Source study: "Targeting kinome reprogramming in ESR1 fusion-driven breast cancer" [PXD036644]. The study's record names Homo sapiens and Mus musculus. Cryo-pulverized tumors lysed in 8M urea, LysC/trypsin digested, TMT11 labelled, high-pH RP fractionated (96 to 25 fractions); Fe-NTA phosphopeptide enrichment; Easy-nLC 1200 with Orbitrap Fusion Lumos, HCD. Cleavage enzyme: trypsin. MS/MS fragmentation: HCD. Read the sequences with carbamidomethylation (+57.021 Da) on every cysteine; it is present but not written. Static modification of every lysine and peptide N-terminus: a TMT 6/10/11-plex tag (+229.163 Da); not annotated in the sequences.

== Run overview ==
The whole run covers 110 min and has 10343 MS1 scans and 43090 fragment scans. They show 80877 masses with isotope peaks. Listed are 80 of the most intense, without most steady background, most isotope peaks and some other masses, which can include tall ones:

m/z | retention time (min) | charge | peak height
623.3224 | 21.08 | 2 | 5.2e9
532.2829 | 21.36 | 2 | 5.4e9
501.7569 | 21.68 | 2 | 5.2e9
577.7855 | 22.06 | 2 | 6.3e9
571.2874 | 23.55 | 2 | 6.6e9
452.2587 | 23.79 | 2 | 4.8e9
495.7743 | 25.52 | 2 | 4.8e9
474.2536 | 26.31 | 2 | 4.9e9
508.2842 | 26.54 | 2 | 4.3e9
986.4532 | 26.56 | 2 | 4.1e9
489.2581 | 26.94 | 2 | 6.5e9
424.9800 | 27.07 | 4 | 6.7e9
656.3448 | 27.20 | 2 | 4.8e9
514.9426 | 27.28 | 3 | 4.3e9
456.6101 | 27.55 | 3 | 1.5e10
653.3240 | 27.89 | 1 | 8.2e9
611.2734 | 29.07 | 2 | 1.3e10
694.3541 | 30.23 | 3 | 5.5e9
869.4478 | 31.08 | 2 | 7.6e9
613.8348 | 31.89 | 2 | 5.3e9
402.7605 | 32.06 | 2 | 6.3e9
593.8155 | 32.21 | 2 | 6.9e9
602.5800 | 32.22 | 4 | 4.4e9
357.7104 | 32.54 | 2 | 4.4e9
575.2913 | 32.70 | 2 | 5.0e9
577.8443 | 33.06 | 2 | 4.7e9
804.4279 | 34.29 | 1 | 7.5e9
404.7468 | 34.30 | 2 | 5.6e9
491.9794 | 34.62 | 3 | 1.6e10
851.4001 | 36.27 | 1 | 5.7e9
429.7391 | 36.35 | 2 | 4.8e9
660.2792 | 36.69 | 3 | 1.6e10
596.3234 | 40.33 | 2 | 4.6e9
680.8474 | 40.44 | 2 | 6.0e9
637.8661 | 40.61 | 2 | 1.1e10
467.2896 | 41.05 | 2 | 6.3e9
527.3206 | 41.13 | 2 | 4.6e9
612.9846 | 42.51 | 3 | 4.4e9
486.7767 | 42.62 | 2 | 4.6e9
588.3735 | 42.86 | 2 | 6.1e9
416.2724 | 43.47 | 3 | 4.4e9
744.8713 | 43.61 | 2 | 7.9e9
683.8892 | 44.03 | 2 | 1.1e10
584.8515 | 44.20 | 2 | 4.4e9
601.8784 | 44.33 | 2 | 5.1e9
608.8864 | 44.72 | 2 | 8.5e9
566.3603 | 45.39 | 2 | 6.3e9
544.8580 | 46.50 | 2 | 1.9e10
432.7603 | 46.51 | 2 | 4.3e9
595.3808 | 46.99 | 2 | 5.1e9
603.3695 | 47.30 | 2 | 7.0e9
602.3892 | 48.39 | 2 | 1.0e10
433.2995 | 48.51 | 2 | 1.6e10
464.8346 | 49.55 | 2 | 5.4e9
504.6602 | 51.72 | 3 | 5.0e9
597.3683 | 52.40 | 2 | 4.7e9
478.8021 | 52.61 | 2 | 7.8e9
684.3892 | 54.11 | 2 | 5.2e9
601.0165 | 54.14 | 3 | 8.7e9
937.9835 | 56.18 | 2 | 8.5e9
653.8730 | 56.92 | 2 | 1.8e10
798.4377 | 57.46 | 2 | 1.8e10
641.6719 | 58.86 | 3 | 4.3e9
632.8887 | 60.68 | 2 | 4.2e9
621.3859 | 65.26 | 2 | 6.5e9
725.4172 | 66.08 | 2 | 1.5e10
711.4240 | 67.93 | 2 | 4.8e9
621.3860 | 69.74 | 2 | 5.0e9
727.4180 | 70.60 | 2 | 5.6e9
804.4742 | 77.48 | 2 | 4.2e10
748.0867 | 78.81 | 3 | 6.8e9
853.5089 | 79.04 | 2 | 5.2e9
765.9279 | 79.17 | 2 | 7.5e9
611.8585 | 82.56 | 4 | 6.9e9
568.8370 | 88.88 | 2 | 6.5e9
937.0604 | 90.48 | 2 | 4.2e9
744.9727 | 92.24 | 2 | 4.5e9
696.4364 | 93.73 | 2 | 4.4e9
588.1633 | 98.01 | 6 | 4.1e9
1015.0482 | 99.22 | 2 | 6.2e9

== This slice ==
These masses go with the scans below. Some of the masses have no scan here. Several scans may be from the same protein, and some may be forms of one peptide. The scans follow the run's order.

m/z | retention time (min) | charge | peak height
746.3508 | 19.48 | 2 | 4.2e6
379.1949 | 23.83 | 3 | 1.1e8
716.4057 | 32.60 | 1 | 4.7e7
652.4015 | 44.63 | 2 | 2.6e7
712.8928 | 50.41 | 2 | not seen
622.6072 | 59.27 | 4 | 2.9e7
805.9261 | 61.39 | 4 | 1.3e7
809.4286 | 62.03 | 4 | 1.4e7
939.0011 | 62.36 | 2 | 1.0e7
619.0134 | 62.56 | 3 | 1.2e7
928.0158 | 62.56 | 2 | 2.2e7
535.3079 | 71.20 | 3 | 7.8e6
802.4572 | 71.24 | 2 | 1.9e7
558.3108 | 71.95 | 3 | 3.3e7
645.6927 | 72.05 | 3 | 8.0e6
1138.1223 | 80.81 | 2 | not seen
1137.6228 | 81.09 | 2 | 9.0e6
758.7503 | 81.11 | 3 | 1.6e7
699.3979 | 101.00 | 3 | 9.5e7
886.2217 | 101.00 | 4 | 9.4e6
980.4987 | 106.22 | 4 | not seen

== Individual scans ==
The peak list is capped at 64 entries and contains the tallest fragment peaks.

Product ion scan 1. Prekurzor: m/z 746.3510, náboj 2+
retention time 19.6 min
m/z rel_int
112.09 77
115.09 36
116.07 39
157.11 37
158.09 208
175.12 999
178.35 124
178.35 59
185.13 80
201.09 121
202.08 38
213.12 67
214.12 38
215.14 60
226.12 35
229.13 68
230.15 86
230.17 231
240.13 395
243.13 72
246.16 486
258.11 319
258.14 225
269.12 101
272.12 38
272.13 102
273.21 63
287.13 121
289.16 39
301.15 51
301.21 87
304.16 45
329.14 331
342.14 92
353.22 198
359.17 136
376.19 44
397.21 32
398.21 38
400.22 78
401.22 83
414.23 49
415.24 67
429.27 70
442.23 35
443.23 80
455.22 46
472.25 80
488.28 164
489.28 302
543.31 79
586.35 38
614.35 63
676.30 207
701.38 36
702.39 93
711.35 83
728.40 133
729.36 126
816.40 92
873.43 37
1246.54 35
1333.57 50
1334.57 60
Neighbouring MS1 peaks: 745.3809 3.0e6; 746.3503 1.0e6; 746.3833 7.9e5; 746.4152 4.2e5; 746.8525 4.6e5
Rank 1: AQNASDGNSGDAR (99%)
Source protein: Immunity-related GTPase family Q protein (Irgq, Q8VIM9, Mus musculus)
Peak assignments:
| m/z | ion |
|---|---|
| 112.09 | imm. R-NH3 |
| 157.11 | y_1-H2O |
| 158.09 | y_1-NH3 |
| 175.12 | y_1 |
| 229.13 | y_2-NH3 |
| 230.17 | cleaved tag |
| 246.16 | y_2 |
| 273.21 | a_1 |
| 301.21 | b_1 |
| 429.27 | b_2 |
| 543.31 | b_3 |
| 586.35 | a_4 |
| 614.35 | b_4 |
| 676.30 | y_7 |
| 701.38 | b_5 |
| 816.40 | b_6 |
| 873.43 | b_7 |
| 1246.54 | b_11 |

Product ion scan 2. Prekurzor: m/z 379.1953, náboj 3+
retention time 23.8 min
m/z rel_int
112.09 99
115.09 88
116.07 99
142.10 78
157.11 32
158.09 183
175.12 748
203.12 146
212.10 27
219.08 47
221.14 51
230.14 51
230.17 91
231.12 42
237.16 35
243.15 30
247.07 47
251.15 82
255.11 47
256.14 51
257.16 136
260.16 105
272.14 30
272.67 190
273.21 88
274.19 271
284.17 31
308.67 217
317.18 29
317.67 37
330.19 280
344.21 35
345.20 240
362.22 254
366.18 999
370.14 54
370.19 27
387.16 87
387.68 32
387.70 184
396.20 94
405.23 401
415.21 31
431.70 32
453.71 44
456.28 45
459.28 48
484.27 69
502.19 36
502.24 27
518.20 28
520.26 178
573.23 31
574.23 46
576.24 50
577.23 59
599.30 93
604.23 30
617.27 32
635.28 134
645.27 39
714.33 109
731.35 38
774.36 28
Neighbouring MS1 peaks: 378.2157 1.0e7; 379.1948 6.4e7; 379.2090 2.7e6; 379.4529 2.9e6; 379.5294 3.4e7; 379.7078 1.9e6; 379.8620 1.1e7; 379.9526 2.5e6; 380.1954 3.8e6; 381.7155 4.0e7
Rank 1: DRDDMVR (99%)
Source protein: Plasma membrane calcium-transporting ATPase 4 (ATP2B4, P23634, Homo sapiens) (or a close relative)
Peak assignments:
| m/z | ion |
|---|---|
| 112.09 | imm. R-NH3 |
| 157.11 | y_1-H2O |
| 158.09 | y_1-NH3 |
| 175.12 | y_1 |
| 203.12 | int. MV-CO |
| 219.08 | int. DM-CO |
| 230.17 | cleaved tag |
| 231.12 | int. MV |
| 247.07 | int. DM |
| 251.15 | b_2++ |
| 257.16 | y_2-NH3 |
| 272.14 | int. RD |
| 274.19 | y_2 |
| 308.67 | b_3++ |
| 345.20 | b_1 |
| 366.18 | b_4++ |
| 387.16 | int. RDD |
| 387.68 | y_6-NH3++ |
| 396.20 | y_6++ |
| 405.23 | y_3 |
| 431.70 | b_5++ |
| 484.27 | b_2-NH3 |
| 502.24 | y_4-H2O |
| 518.20 | int. RDDM |
| 520.26 | y_4 |
| 599.30 | b_3-NH3 |
| 617.27 | y_5-H2O |
| 635.28 | y_5 |
| 714.33 | b_4-NH3 |
| 731.35 | b_4 |
| 774.36 | y_6-NH3 |

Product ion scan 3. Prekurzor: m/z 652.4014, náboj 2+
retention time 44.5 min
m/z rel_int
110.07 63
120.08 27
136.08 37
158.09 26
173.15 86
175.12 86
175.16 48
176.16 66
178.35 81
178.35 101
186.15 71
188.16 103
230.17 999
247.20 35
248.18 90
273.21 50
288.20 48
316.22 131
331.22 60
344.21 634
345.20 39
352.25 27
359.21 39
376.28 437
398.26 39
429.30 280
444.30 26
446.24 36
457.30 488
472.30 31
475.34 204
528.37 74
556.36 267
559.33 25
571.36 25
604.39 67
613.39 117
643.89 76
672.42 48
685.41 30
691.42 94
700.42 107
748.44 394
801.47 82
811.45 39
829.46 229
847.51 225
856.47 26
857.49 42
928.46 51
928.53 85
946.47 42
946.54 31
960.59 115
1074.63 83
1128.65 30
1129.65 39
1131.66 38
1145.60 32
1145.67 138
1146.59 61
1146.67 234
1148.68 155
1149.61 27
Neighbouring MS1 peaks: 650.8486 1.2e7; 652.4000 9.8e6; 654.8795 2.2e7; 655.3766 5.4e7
Rank 1: NLVGSEVK (99%)
Source protein: Lysine-specific demethylase 3A (KDM3A, Q9Y4C1, Homo sapiens)
Peak assignments:
| m/z | ion |
|---|---|
| 230.17 | cleaved tag |
| 316.22 | a_1 |
| 344.21 | b_1 |
| 376.28 | y_1 |
| 429.30 | a_2 |
| 457.30 | b_2 |
| 475.34 | y_2 |
| 528.37 | a_3 |
| 556.36 | b_3 |
| 604.39 | y_3 |
| 613.39 | b_4 |
| 643.89 | parent-NH3++ |
| 672.42 | a_5 |
| 691.42 | y_4 |
| 700.42 | b_5 |
| 748.44 | y_5 |
| 801.47 | a_6 |
| 811.45 | b_6-H2O |
| 829.46 | b_6 |
| 847.51 | y_6 |
| 928.53 | b_7 |
| 960.59 | y_7 |

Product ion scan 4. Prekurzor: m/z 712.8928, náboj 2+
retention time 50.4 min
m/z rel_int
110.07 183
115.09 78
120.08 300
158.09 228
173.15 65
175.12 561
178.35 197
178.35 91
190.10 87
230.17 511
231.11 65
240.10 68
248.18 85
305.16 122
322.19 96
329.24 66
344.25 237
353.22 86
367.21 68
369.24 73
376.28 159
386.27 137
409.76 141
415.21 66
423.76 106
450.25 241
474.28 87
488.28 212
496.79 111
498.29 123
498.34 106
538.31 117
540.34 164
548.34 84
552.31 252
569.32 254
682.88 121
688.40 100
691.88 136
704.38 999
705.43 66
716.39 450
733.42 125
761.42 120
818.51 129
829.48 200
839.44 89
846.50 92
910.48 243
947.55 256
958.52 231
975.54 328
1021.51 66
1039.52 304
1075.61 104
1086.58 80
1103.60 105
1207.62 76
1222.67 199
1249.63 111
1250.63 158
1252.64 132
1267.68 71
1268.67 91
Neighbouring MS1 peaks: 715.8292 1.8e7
Rank 1: REAFLEQFR (99%)
Source protein: Tubulin gamma-1 chain (TUBG1, P23258, Homo sapiens)
Peak assignments:
| m/z | ion |
|---|---|
| 120.08 | imm. F |
| 158.09 | y_1-NH3 |
| 175.12 | y_1 |
| 230.17 | cleaved tag |
| 305.16 | y_2-NH3 |
| 322.19 | y_2 |
| 367.21 | b_4++ |
| 386.27 | b_1 |
| 423.76 | b_5++ |
| 450.25 | y_3 |
| 488.28 | b_6++ |
| 498.29 | b_2-NH3 |
| 552.31 | b_7++ |
| 569.32 | b_3-NH3 |
| 704.38 | parent-NH3++ |
| 705.43 | a_4 |
| 716.39 | b_4-NH3 |
| 733.42 | b_4 |
| 818.51 | a_5 |
| 829.48 | b_5-NH3 |
| 839.44 | y_6 |
| 846.50 | b_5 |
| 910.48 | y_7 |
| 947.55 | a_6 |
| 958.52 | b_6-NH3 |
| 975.54 | b_6 |
| 1021.51 | y_8-H2O |
| 1039.52 | y_8 |
| 1075.61 | a_7 |
| 1086.58 | b_7-NH3 |
| 1103.60 | b_7 |

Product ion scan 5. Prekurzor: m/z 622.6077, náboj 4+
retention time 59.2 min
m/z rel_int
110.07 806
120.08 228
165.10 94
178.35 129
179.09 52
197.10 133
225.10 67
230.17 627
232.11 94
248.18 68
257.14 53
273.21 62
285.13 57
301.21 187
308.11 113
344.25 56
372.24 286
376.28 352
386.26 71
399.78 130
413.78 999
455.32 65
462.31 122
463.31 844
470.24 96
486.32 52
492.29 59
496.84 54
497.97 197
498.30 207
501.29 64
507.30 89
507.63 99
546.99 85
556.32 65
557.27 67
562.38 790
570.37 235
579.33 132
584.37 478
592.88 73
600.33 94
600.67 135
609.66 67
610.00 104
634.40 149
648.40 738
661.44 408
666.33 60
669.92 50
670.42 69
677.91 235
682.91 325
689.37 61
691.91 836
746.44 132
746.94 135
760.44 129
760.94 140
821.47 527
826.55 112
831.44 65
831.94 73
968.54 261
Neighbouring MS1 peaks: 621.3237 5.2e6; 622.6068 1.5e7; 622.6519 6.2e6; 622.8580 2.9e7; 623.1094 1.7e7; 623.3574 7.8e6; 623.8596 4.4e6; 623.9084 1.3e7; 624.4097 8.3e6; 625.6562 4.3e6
Rank 1: AAPKPPFQSHFCVVSK (99%)
Source protein: DNA polymerase alpha catalytic subunit (POLA1, P09884, Homo sapiens)
Peak assignments:
| m/z | ion |
|---|---|
| 110.07 | imm. H |
| 120.08 | imm. F |
| 197.10 | int. SH-CO |
| 225.10 | int. SH |
| 230.17 | cleaved tag |
| 257.14 | int. HF-CO |
| 273.21 | a_1 |
| 285.13 | int. HF |
| 301.21 | b_1 |
| 308.11 | int. FC |
| 344.25 | a_2 |
| 372.24 | b_2 |
| 376.28 | y_1 |
| 413.78 | b_4++ |
| 455.32 | int. PK |
| 462.31 | b_5++ |
| 463.31 | y_2 |
| 470.24 | int. PPFQ |
| 507.30 | b_10+++ |
| 507.63 | b_10+++ iso1 |
| 556.32 | b_11+++ |
| 557.27 | int. PPFQS |
| 562.38 | y_3 |
| 584.37 | b_7++ |
| 609.66 | b_12+++ |
| 610.00 | b_12+++ iso1 |
| 648.40 | b_8++ |
| 661.44 | y_4 |
| 682.91 | b_9-H2O++ |
| 691.91 | b_9++ |
| 760.44 | b_10++ |
| 760.94 | b_10++ iso1 |
| 821.47 | y_5 |
| 826.55 | b_4 |
| 831.44 | y_12++ |
| 831.94 | y_12++ iso1 |
| 968.54 | y_6 |

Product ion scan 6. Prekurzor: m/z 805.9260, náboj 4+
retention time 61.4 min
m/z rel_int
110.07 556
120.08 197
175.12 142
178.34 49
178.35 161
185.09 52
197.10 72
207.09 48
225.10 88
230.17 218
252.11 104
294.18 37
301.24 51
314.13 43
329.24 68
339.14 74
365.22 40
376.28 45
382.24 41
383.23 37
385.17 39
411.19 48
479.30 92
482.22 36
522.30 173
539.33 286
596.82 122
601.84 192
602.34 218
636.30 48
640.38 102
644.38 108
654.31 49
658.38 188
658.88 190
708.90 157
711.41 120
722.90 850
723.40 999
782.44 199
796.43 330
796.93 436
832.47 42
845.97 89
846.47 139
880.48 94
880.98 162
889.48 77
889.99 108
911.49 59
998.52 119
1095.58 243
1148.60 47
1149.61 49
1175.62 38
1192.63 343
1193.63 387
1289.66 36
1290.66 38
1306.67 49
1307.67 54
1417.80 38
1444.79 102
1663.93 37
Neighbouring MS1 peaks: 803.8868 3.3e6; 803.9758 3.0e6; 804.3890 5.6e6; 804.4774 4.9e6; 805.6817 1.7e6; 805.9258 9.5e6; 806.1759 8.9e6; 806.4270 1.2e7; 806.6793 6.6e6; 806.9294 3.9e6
Rank 1: VSAGR[+14.0157]GSISSGLEFVSHNPPSEAATPPVAR (75%)
Source protein: Ataxin-2 (ATXN2, Q99700, Homo sapiens), if the peptide is right
Peak assignments:
| m/z | ion |
|---|---|
| 110.07 | imm. H |
| 120.08 | imm. F |
| 175.12 | y_1 |
| 185.09 | int. PS |
| 197.10 | int. SH-CO |
| 207.09 | int. SH-H2O |
| 225.10 | int. SH |
| 230.17 | cleaved tag |
| 252.11 | int. HN |
| 294.18 | int. PPV |
| 301.24 | a_1 |
| 314.13 | int. PSE |
| 329.24 | b_1 |
| 339.14 | int. SHN |
| 365.22 | int. PPVA |
| 385.17 | int. PSEA |
| 411.19 | int. PPSE |
| 482.22 | int. PPSEA |
| 522.30 | y_5-NH3 |
| 539.33 | y_5 |
| 596.82 | y_12++ |
| 601.84 | b_11++ |
| 602.34 | b_11++ iso1 |
| 640.38 | y_6 |
| 658.38 | b_12++ |
| 658.88 | b_12++ iso1 |
| 711.41 | y_7 |
| 722.90 | b_13++ |
| 723.40 | b_13++ iso1 |
| 782.44 | y_8 |
| 796.43 | b_14++ |
| 796.93 | b_14++ iso1 |
| 845.97 | b_15++ |
| 846.47 | b_15++ iso1 |
| 880.48 | b_16-H2O++ |
| 880.98 | b_16-NH3++ |
| 889.48 | b_16++ |
| 889.99 | b_16++ iso1 |
| 911.49 | y_9 |
| 998.52 | y_10 |
| 1095.58 | y_11 |
| 1192.63 | y_12 |
| 1193.63 | y_12 iso1 |
| 1306.67 | y_13 |
| 1307.67 | y_13 iso1 |
| 1444.79 | b_13 |

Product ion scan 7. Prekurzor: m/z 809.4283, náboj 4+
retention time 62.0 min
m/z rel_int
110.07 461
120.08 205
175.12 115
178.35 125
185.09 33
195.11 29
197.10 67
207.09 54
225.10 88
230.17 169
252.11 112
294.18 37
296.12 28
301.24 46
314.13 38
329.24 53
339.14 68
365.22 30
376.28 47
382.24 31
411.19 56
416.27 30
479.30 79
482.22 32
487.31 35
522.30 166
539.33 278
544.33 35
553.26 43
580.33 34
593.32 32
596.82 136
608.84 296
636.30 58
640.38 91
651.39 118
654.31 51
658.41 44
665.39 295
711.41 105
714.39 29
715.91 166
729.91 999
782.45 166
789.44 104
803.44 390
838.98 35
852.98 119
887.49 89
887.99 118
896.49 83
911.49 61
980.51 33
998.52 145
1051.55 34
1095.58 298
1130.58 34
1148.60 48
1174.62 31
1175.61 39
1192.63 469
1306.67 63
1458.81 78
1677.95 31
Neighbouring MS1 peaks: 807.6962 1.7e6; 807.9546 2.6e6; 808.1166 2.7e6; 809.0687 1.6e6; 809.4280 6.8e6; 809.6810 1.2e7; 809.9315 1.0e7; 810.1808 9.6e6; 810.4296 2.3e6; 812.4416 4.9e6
Rank 1: VSAGR[+28.0313]GSISSGLEFVSHNPPSEAATPPVAR (80%)
Source protein: Ataxin-2 (ATXN2, Q99700, Homo sapiens), if the peptide is right
Peak assignments:
| m/z | ion |
|---|---|
| 110.07 | imm. H |
| 120.08 | imm. F |
| 175.12 | y_1 |
| 185.09 | int. PS |
| 195.11 | int. PP |
| 197.10 | int. SH-CO |
| 207.09 | int. SH-H2O |
| 225.10 | int. SH |
| 230.17 | cleaved tag |
| 252.11 | int. HN |
| 294.18 | int. PPV |
| 296.12 | int. PSE-H2O |
| 301.24 | a_1 |
| 314.13 | int. PSE |
| 329.24 | b_1 |
| 339.14 | int. SHN |
| 365.22 | int. PPVA |
| 411.19 | int. PPSE |
| 416.27 | b_2 |
| 482.22 | int. PPSEA |
| 487.31 | b_3 |
| 522.30 | y_5-NH3 |
| 539.33 | y_5 |
| 544.33 | b_4 |
| 553.26 | int. PPSEAA |
| 580.33 | b_10++ |
| 596.82 | y_12++ |
| 608.84 | b_11++ |
| 640.38 | y_6 |
| 665.39 | b_12++ |
| 711.41 | y_7 |
| 729.91 | b_13++ |
| 782.45 | y_8 |
| 803.44 | b_14++ |
| 852.98 | b_15++ |
| 887.49 | b_16-H2O++ |
| 887.99 | b_16-H2O++ iso1 |
| 896.49 | b_16++ |
| 911.49 | y_9 |
| 980.51 | y_10-H2O |
| 998.52 | y_10 |
| 1095.58 | y_11 |
| 1174.62 | y_12-H2O |
| 1192.63 | y_12 |
| 1306.67 | y_13 |
| 1458.81 | b_13 |

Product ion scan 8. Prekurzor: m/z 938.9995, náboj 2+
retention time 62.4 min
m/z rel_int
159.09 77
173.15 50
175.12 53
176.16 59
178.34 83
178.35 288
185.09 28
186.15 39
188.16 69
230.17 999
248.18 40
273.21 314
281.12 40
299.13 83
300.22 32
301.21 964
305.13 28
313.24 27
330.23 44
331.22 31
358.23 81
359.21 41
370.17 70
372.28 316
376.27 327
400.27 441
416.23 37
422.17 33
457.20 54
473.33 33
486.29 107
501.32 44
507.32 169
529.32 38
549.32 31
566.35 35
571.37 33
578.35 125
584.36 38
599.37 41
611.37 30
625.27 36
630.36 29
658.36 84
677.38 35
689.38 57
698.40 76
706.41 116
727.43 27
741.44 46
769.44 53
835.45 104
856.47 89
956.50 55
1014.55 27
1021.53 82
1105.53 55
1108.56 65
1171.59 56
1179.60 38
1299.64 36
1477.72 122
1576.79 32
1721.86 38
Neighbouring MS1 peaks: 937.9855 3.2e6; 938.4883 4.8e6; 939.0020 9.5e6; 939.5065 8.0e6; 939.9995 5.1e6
Rank 1: AVPSNASWEQAMK (99%)
Source protein: Pre-mRNA-processing factor 40 homolog B (PRPF40B, Q6NWY9, Homo sapiens)
Peak assignments:
| m/z | ion |
|---|---|
| 159.09 | imm. W |
| 185.09 | int. PS |
| 230.17 | cleaved tag |
| 273.21 | a_1 |
| 281.12 | int. PSN-H2O |
| 299.13 | int. PSN |
| 301.21 | b_1 |
| 370.17 | int. PSNA |
| 372.28 | a_2 |
| 376.27 | y_1 |
| 400.27 | b_2 |
| 457.20 | int. PSNAS |
| 507.32 | y_2 |
| 566.35 | b_4-H2O |
| 578.35 | y_3 |
| 584.36 | b_4 |
| 689.38 | y_4-NH3 |
| 698.40 | b_5 |
| 706.41 | y_4 |
| 741.44 | a_6 |
| 769.44 | b_6 |
| 835.45 | y_5 |
| 856.47 | b_7 |
| 1021.53 | y_6 |
| 1108.56 | y_7 |
| 1171.59 | b_9 |
| 1179.60 | y_8 |
| 1299.64 | b_10 |
| 1477.72 | y_11 |
| 1576.79 | y_12 |

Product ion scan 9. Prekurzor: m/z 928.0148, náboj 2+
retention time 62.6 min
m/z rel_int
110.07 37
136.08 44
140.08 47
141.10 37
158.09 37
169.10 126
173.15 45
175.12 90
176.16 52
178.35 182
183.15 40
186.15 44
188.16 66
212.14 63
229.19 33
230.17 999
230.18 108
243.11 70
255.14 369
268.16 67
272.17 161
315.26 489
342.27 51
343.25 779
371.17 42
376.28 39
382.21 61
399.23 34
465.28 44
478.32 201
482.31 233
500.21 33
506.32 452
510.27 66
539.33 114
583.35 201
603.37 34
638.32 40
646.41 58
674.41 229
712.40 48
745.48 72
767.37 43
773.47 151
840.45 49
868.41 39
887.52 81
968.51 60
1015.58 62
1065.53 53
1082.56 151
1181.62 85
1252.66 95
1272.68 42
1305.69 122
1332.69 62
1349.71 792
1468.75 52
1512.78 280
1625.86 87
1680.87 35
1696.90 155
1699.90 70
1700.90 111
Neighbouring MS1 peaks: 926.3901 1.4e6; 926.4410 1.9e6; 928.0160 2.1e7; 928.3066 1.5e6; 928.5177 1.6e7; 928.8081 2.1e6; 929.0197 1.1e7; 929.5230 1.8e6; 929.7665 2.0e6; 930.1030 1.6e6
Rank 1: LYPAVNQQETPLPR (99%)
Source protein: Ran-binding protein 10 (RANBP10, Q6VN20, Homo sapiens)
Peak assignments:
| m/z | ion |
|---|---|
| 136.08 | imm. Y |
| 141.10 | int. PA-CO |
| 158.09 | y_1-NH3 |
| 169.10 | int. PA |
| 175.12 | y_1 |
| 230.17 | cleaved tag |
| 243.11 | int. NQ |
| 255.14 | y_2-NH3 |
| 268.16 | int. PAV |
| 272.17 | y_2 |
| 315.26 | a_1 |
| 343.25 | b_1 |
| 371.17 | int. NQQ |
| 382.21 | int. PAVN |
| 465.28 | y_4-NH3 |
| 478.32 | a_2 |
| 482.31 | y_4 |
| 500.21 | int. NQQE |
| 506.32 | b_2 |
| 510.27 | int. PAVNQ |
| 583.35 | y_5 |
| 603.37 | b_3 |
| 638.32 | int. PAVNQQ |
| 646.41 | a_4 |
| 674.41 | b_4 |
| 712.40 | y_6 |
| 745.48 | a_5 |
| 773.47 | b_5 |
| 840.45 | y_7 |
| 887.52 | b_6 |
| 968.51 | y_8 |
| 1015.58 | b_7 |
| 1065.53 | y_9-NH3 |
| 1082.56 | y_9 |
| 1181.62 | y_10 |
| 1252.66 | y_11 |
| 1272.68 | b_9 |
| 1332.69 | y_12-NH3 |
| 1349.71 | y_12 |
| 1512.78 | y_13 |

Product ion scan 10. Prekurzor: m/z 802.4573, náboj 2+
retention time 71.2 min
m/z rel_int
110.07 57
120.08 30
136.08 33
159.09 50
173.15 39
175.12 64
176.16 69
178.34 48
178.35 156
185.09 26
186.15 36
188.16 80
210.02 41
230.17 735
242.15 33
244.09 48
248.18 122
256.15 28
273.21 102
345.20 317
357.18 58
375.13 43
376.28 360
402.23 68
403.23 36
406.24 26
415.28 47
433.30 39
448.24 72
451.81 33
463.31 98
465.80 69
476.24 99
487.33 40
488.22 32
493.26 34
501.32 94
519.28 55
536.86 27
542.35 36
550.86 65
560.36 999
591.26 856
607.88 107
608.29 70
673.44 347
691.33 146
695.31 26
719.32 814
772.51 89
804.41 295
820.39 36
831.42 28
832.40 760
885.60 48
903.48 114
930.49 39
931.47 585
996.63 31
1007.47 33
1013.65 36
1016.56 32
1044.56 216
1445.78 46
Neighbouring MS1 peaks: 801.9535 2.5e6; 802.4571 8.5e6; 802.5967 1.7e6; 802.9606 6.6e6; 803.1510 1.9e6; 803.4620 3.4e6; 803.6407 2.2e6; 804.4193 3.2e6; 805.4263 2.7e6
Rank 1: DMDQLVLPSK (99%)
Source protein: Mitochondrial amidoxime reducing component 2 (MTARC2, Q969Z3, Homo sapiens)
Peak assignments:
| m/z | ion |
|---|---|
| 185.09 | int. PS |
| 230.17 | cleaved tag |
| 242.15 | int. QL |
| 244.09 | int. DQ |
| 345.20 | b_1 |
| 357.18 | int. DQL |
| 375.13 | int. MDQ |
| 376.28 | y_1 |
| 448.24 | a_2 |
| 463.31 | y_2 |
| 476.24 | b_2 |
| 488.22 | int. MDQL |
| 542.35 | y_3-H2O |
| 560.36 | y_3 |
| 591.26 | b_3 |
| 673.44 | y_4 |
| 691.33 | a_4 |
| 719.32 | b_4 |
| 772.51 | y_5 |
| 804.41 | a_5 |
| 832.40 | b_5 |
| 885.60 | y_6 |
| 903.48 | a_6 |
| 931.47 | b_6 |
| 996.63 | y_7-NH3 |
| 1013.65 | y_7 |
| 1016.56 | a_7 |
| 1044.56 | b_7 |

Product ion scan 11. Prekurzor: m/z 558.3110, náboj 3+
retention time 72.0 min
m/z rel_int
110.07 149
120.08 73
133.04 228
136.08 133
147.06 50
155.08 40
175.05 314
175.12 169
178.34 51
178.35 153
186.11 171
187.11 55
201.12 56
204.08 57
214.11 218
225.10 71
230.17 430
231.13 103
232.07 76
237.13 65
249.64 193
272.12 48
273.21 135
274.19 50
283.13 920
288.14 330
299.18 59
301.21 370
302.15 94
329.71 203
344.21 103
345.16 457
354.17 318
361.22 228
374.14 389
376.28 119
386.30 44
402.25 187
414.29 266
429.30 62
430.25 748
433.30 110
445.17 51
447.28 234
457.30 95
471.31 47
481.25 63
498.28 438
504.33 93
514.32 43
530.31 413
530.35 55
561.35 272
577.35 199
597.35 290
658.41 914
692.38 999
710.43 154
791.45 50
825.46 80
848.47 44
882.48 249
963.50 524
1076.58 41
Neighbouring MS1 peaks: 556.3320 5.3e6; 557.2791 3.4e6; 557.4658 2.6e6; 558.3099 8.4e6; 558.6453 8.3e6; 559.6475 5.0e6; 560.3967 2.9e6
Rank 1: ALYDVGDIVHSVR (99%)
Source protein: Lysine-specific demethylase 3A (KDM3A, Q9Y4C1, Homo sapiens)
Peak assignments:
| m/z | ion |
|---|---|
| 110.07 | imm. H |
| 136.08 | imm. Y |
| 175.12 | y_1 |
| 230.17 | cleaved tag |
| 249.64 | y_4++ |
| 272.12 | int. DVG |
| 273.21 | a_1 |
| 274.19 | y_2 |
| 299.18 | y_5++ |
| 301.21 | b_1 |
| 361.22 | y_3 |
| 386.30 | a_2 |
| 414.29 | b_2 |
| 481.25 | y_4-NH3 |
| 498.28 | y_4 |
| 577.35 | b_3 |
| 597.35 | y_5 |
| 692.38 | b_4 |
| 710.43 | y_6 |
| 791.45 | b_5 |
| 825.46 | y_7 |
| 848.47 | b_6 |
| 882.48 | y_8 |
| 963.50 | b_7 |
| 1076.58 | b_8 |

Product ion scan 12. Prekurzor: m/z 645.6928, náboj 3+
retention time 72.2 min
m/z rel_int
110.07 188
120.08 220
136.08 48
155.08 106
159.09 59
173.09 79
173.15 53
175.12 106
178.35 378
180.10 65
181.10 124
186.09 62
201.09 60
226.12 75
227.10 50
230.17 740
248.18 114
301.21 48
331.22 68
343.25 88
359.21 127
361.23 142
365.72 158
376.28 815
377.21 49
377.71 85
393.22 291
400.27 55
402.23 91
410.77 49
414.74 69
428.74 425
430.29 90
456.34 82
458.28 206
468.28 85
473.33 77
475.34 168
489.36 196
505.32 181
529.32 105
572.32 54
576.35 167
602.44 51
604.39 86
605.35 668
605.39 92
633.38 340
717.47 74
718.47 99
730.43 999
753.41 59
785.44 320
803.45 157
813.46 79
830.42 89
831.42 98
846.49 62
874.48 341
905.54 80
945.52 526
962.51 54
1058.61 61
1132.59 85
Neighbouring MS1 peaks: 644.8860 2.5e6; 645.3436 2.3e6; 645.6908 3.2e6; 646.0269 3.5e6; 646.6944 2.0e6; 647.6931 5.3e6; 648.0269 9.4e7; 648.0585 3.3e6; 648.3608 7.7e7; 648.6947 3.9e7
Rank 1: EVFPTAALM[+15.9949]PGAEK (99%)
Source protein: Pseudouridine-5'-phosphatase (PUDP, Q08623, Homo sapiens)
Peak assignments:
| m/z | ion |
|---|---|
| 120.08 | imm. F |
| 155.08 | int. PG |
| 173.09 | int. TA |
| 201.09 | int. AE |
| 226.12 | int. PGA |
| 230.17 | cleaved tag |
| 331.22 | a_1 |
| 359.21 | b_1 |
| 365.72 | y_5++ |
| 376.28 | y_1 |
| 430.29 | a_2 |
| 458.28 | b_2 |
| 505.32 | y_2 |
| 576.35 | y_3 |
| 605.35 | b_3 |
| 633.38 | y_4 |
| 730.43 | y_5 |
| 785.44 | b_5-H2O |
| 803.45 | b_5 |
| 813.46 | y_6-CH4SO |
| 846.49 | a_6 |
| 874.48 | b_6 |
| 945.52 | b_7 |
| 1058.61 | b_8 |

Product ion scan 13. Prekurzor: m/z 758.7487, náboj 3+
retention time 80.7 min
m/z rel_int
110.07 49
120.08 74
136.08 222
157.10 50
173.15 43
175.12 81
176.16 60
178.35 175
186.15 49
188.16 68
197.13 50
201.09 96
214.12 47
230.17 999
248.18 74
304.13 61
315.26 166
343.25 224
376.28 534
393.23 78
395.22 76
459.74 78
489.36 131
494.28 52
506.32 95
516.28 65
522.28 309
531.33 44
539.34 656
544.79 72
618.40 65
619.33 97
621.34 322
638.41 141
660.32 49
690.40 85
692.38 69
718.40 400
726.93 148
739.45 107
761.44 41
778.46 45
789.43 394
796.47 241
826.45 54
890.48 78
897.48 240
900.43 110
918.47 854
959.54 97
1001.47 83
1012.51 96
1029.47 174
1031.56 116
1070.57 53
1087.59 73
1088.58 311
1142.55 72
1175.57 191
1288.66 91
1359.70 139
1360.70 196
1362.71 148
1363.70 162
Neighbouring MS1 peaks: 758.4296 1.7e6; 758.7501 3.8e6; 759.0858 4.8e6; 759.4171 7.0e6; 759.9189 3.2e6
Rank 1: YEPVAEIGVGAYGTVYK (99%)
Source protein: Cyclin-dependent kinase 4 (Cdk4, P30285, Mus musculus)
Peak assignments:
| m/z | ion |
|---|---|
| 136.08 | imm. Y |
| 157.10 | int. GV |
| 197.13 | int. PV |
| 201.09 | int. AE |
| 214.12 | int. GVG |
| 230.17 | cleaved tag |
| 376.28 | y_1 |
| 393.23 | b_1 |
| 494.28 | a_2 |
| 522.28 | b_2 |
| 539.34 | y_2 |
| 619.33 | b_3 |
| 638.41 | y_3 |
| 690.40 | a_4 |
| 718.40 | b_4 |
| 739.45 | y_4 |
| 761.44 | a_5 |
| 778.46 | y_5-H2O |
| 789.43 | b_5 |
| 796.47 | y_5 |
| 890.48 | a_6 |
| 918.47 | b_6 |
| 959.54 | y_6 |
| 1031.56 | b_7 |
| 1070.57 | b_8-H2O |
| 1087.59 | y_8 |
| 1088.58 | b_8 |

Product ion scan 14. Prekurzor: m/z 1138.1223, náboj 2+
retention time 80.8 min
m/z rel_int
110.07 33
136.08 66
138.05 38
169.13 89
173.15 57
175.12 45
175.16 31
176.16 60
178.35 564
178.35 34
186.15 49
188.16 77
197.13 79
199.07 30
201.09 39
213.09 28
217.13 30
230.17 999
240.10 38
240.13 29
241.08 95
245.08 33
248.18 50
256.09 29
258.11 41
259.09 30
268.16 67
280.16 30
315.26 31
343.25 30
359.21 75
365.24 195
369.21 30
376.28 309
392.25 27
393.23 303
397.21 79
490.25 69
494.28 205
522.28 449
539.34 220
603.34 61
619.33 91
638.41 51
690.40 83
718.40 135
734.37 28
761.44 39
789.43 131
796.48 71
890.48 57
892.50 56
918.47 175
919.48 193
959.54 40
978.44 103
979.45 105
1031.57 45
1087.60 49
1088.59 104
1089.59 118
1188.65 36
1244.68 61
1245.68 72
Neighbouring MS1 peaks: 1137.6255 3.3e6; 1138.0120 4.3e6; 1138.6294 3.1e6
Rank 1: YEPVAEIGVGAYGTVYK picked at isotope +1 (99%)
Source protein: Cyclin-dependent kinase 4 (Cdk4, P30285, Mus musculus)
Peak assignments:
| m/z | ion |
|---|---|
| 136.08 | imm. Y |
| 169.13 | int. PV-CO |
| 197.13 | int. PV |
| 201.09 | int. AE |
| 230.17 | cleaved tag |
| 268.16 | int. PVA |
| 365.24 | a_1 |
| 376.28 | y_1 |
| 393.23 | b_1 |
| 397.21 | int. EPVA |
| 494.28 | a_2 |
| 522.28 | b_2 |
| 539.34 | y_2 |
| 619.33 | b_3 |
| 638.41 | y_3 |
| 690.40 | a_4 |
| 718.40 | b_4 |
| 761.44 | a_5 |
| 789.43 | b_5 |
| 796.48 | y_5 |
| 890.48 | a_6 |
| 918.47 | b_6 |
| 919.48 | b_6 iso1 |
| 959.54 | y_6 |
| 1031.57 | b_7 |
| 1087.60 | y_8 |
| 1088.59 | b_8 |
| 1089.59 | b_8 iso1 |

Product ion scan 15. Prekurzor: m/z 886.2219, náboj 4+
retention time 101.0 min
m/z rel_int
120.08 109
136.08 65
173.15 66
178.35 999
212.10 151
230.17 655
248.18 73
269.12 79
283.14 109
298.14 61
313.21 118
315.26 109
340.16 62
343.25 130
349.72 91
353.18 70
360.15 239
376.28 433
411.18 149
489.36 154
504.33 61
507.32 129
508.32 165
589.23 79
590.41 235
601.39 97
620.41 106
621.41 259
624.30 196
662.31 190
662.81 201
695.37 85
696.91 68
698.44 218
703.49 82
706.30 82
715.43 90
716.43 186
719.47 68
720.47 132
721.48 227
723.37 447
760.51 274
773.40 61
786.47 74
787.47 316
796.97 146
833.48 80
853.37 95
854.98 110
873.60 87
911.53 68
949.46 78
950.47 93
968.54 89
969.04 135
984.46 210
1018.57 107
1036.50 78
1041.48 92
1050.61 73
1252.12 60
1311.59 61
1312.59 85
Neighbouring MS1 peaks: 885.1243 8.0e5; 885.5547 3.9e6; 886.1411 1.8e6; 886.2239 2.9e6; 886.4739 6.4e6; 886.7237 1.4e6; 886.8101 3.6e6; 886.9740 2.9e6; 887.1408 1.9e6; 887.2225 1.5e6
Rank 1: T[+79.9663]PESFLGPNAALVDLDSLVSRPGPTPPGAK (90%)
Source protein: Epsin-1 (EPN1, Q9Y6I3, Homo sapiens)
Peak assignments:
| m/z | ion |
|---|---|
| 120.08 | imm. F |
| 230.17 | cleaved tag |
| 269.12 | int. GPN |
| 283.14 | int. PNA |
| 340.16 | int. GPNA |
| 349.72 | y_5++ |
| 353.18 | int. PGPT |
| 376.28 | y_1 |
| 411.18 | b_1 |
| 504.33 | y_3 |
| 601.39 | y_4 |
| 696.91 | y_12++ |
| 698.44 | y_5 |
| 706.30 | b_4-H2O |
| 773.40 | b_5-H3PO4 |
| 796.97 | y_14++ |
| 853.37 | b_5-H2O |
| 968.54 | y_17++ |
| 969.04 | y_17++ iso1 |
| 984.46 | b_6 |
| 1041.48 | b_7 |
| 1050.61 | y_9 |

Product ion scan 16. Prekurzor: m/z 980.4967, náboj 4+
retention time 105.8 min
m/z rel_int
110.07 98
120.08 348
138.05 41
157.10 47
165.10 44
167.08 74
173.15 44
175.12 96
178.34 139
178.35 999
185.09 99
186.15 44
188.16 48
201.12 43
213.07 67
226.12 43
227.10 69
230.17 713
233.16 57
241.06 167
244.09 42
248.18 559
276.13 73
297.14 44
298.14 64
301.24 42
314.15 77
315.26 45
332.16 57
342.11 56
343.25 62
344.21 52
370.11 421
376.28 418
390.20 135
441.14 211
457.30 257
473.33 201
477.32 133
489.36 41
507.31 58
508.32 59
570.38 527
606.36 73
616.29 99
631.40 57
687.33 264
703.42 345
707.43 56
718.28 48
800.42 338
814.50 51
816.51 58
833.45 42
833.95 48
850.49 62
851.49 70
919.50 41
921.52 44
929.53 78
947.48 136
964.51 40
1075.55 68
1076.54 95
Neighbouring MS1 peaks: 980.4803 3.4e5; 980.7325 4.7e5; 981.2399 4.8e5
Rank 1: unidentified

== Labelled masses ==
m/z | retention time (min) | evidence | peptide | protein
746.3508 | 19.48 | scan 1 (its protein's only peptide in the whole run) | AQNASDGNSGDAR | Irgq (rests on one peptide)
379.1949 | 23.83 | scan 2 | DRDDMVR | ATP2B4 (or a close relative)
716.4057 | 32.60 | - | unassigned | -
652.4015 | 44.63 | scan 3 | NLVGSEVK | KDM3A
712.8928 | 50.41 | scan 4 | REAFLEQFR | TUBG1
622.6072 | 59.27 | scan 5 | AAPKPPFQSHFCVVSK | POLA1
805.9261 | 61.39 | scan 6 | VSAGR[+14.0157]GSISSGLEFVSHNPPSEAATPPVAR (uncertain) | ATXN2, if the peptide is right
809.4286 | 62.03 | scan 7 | VSAGR[+28.0313]GSISSGLEFVSHNPPSEAATPPVAR (uncertain) | ATXN2, if the peptide is right
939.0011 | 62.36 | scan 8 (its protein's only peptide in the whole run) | AVPSNASWEQAMK | PRPF40B (rests on one peptide)
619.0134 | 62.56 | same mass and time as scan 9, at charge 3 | LYPAVNQQETPLPR | RANBP10
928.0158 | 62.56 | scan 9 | LYPAVNQQETPLPR | RANBP10
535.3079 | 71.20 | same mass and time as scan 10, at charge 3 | DMDQLVLPSK | MTARC2
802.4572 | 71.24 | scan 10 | DMDQLVLPSK | MTARC2
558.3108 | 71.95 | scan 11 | ALYDVGDIVHSVR | KDM3A
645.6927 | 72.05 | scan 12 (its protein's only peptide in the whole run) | EVFPTAALM[+15.9949]PGAEK | PUDP (rests on one peptide)
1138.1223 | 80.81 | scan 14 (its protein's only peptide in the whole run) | YEPVAEIGVGAYGTVYK picked at isotope +1 | Cdk4 (rests on one peptide)
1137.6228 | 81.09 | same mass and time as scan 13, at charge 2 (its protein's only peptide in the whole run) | YEPVAEIGVGAYGTVYK | Cdk4 (rests on one peptide)
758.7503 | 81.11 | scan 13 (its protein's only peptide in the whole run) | YEPVAEIGVGAYGTVYK | Cdk4 (rests on one peptide)
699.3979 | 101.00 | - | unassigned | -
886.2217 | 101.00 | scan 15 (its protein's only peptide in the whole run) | T[+79.9663]PESFLGPNAALVDLDSLVSRPGPTPPGAK | EPN1 (rests on one peptide)
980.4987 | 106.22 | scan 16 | unassigned | -

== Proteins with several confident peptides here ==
- Scans 3 and 11: 2 peptides of Lysine-specific demethylase 3A (KDM3A, Q9Y4C1, Homo sapiens). These scans cover residues 189-196 and 730-742 of its 1321 residues.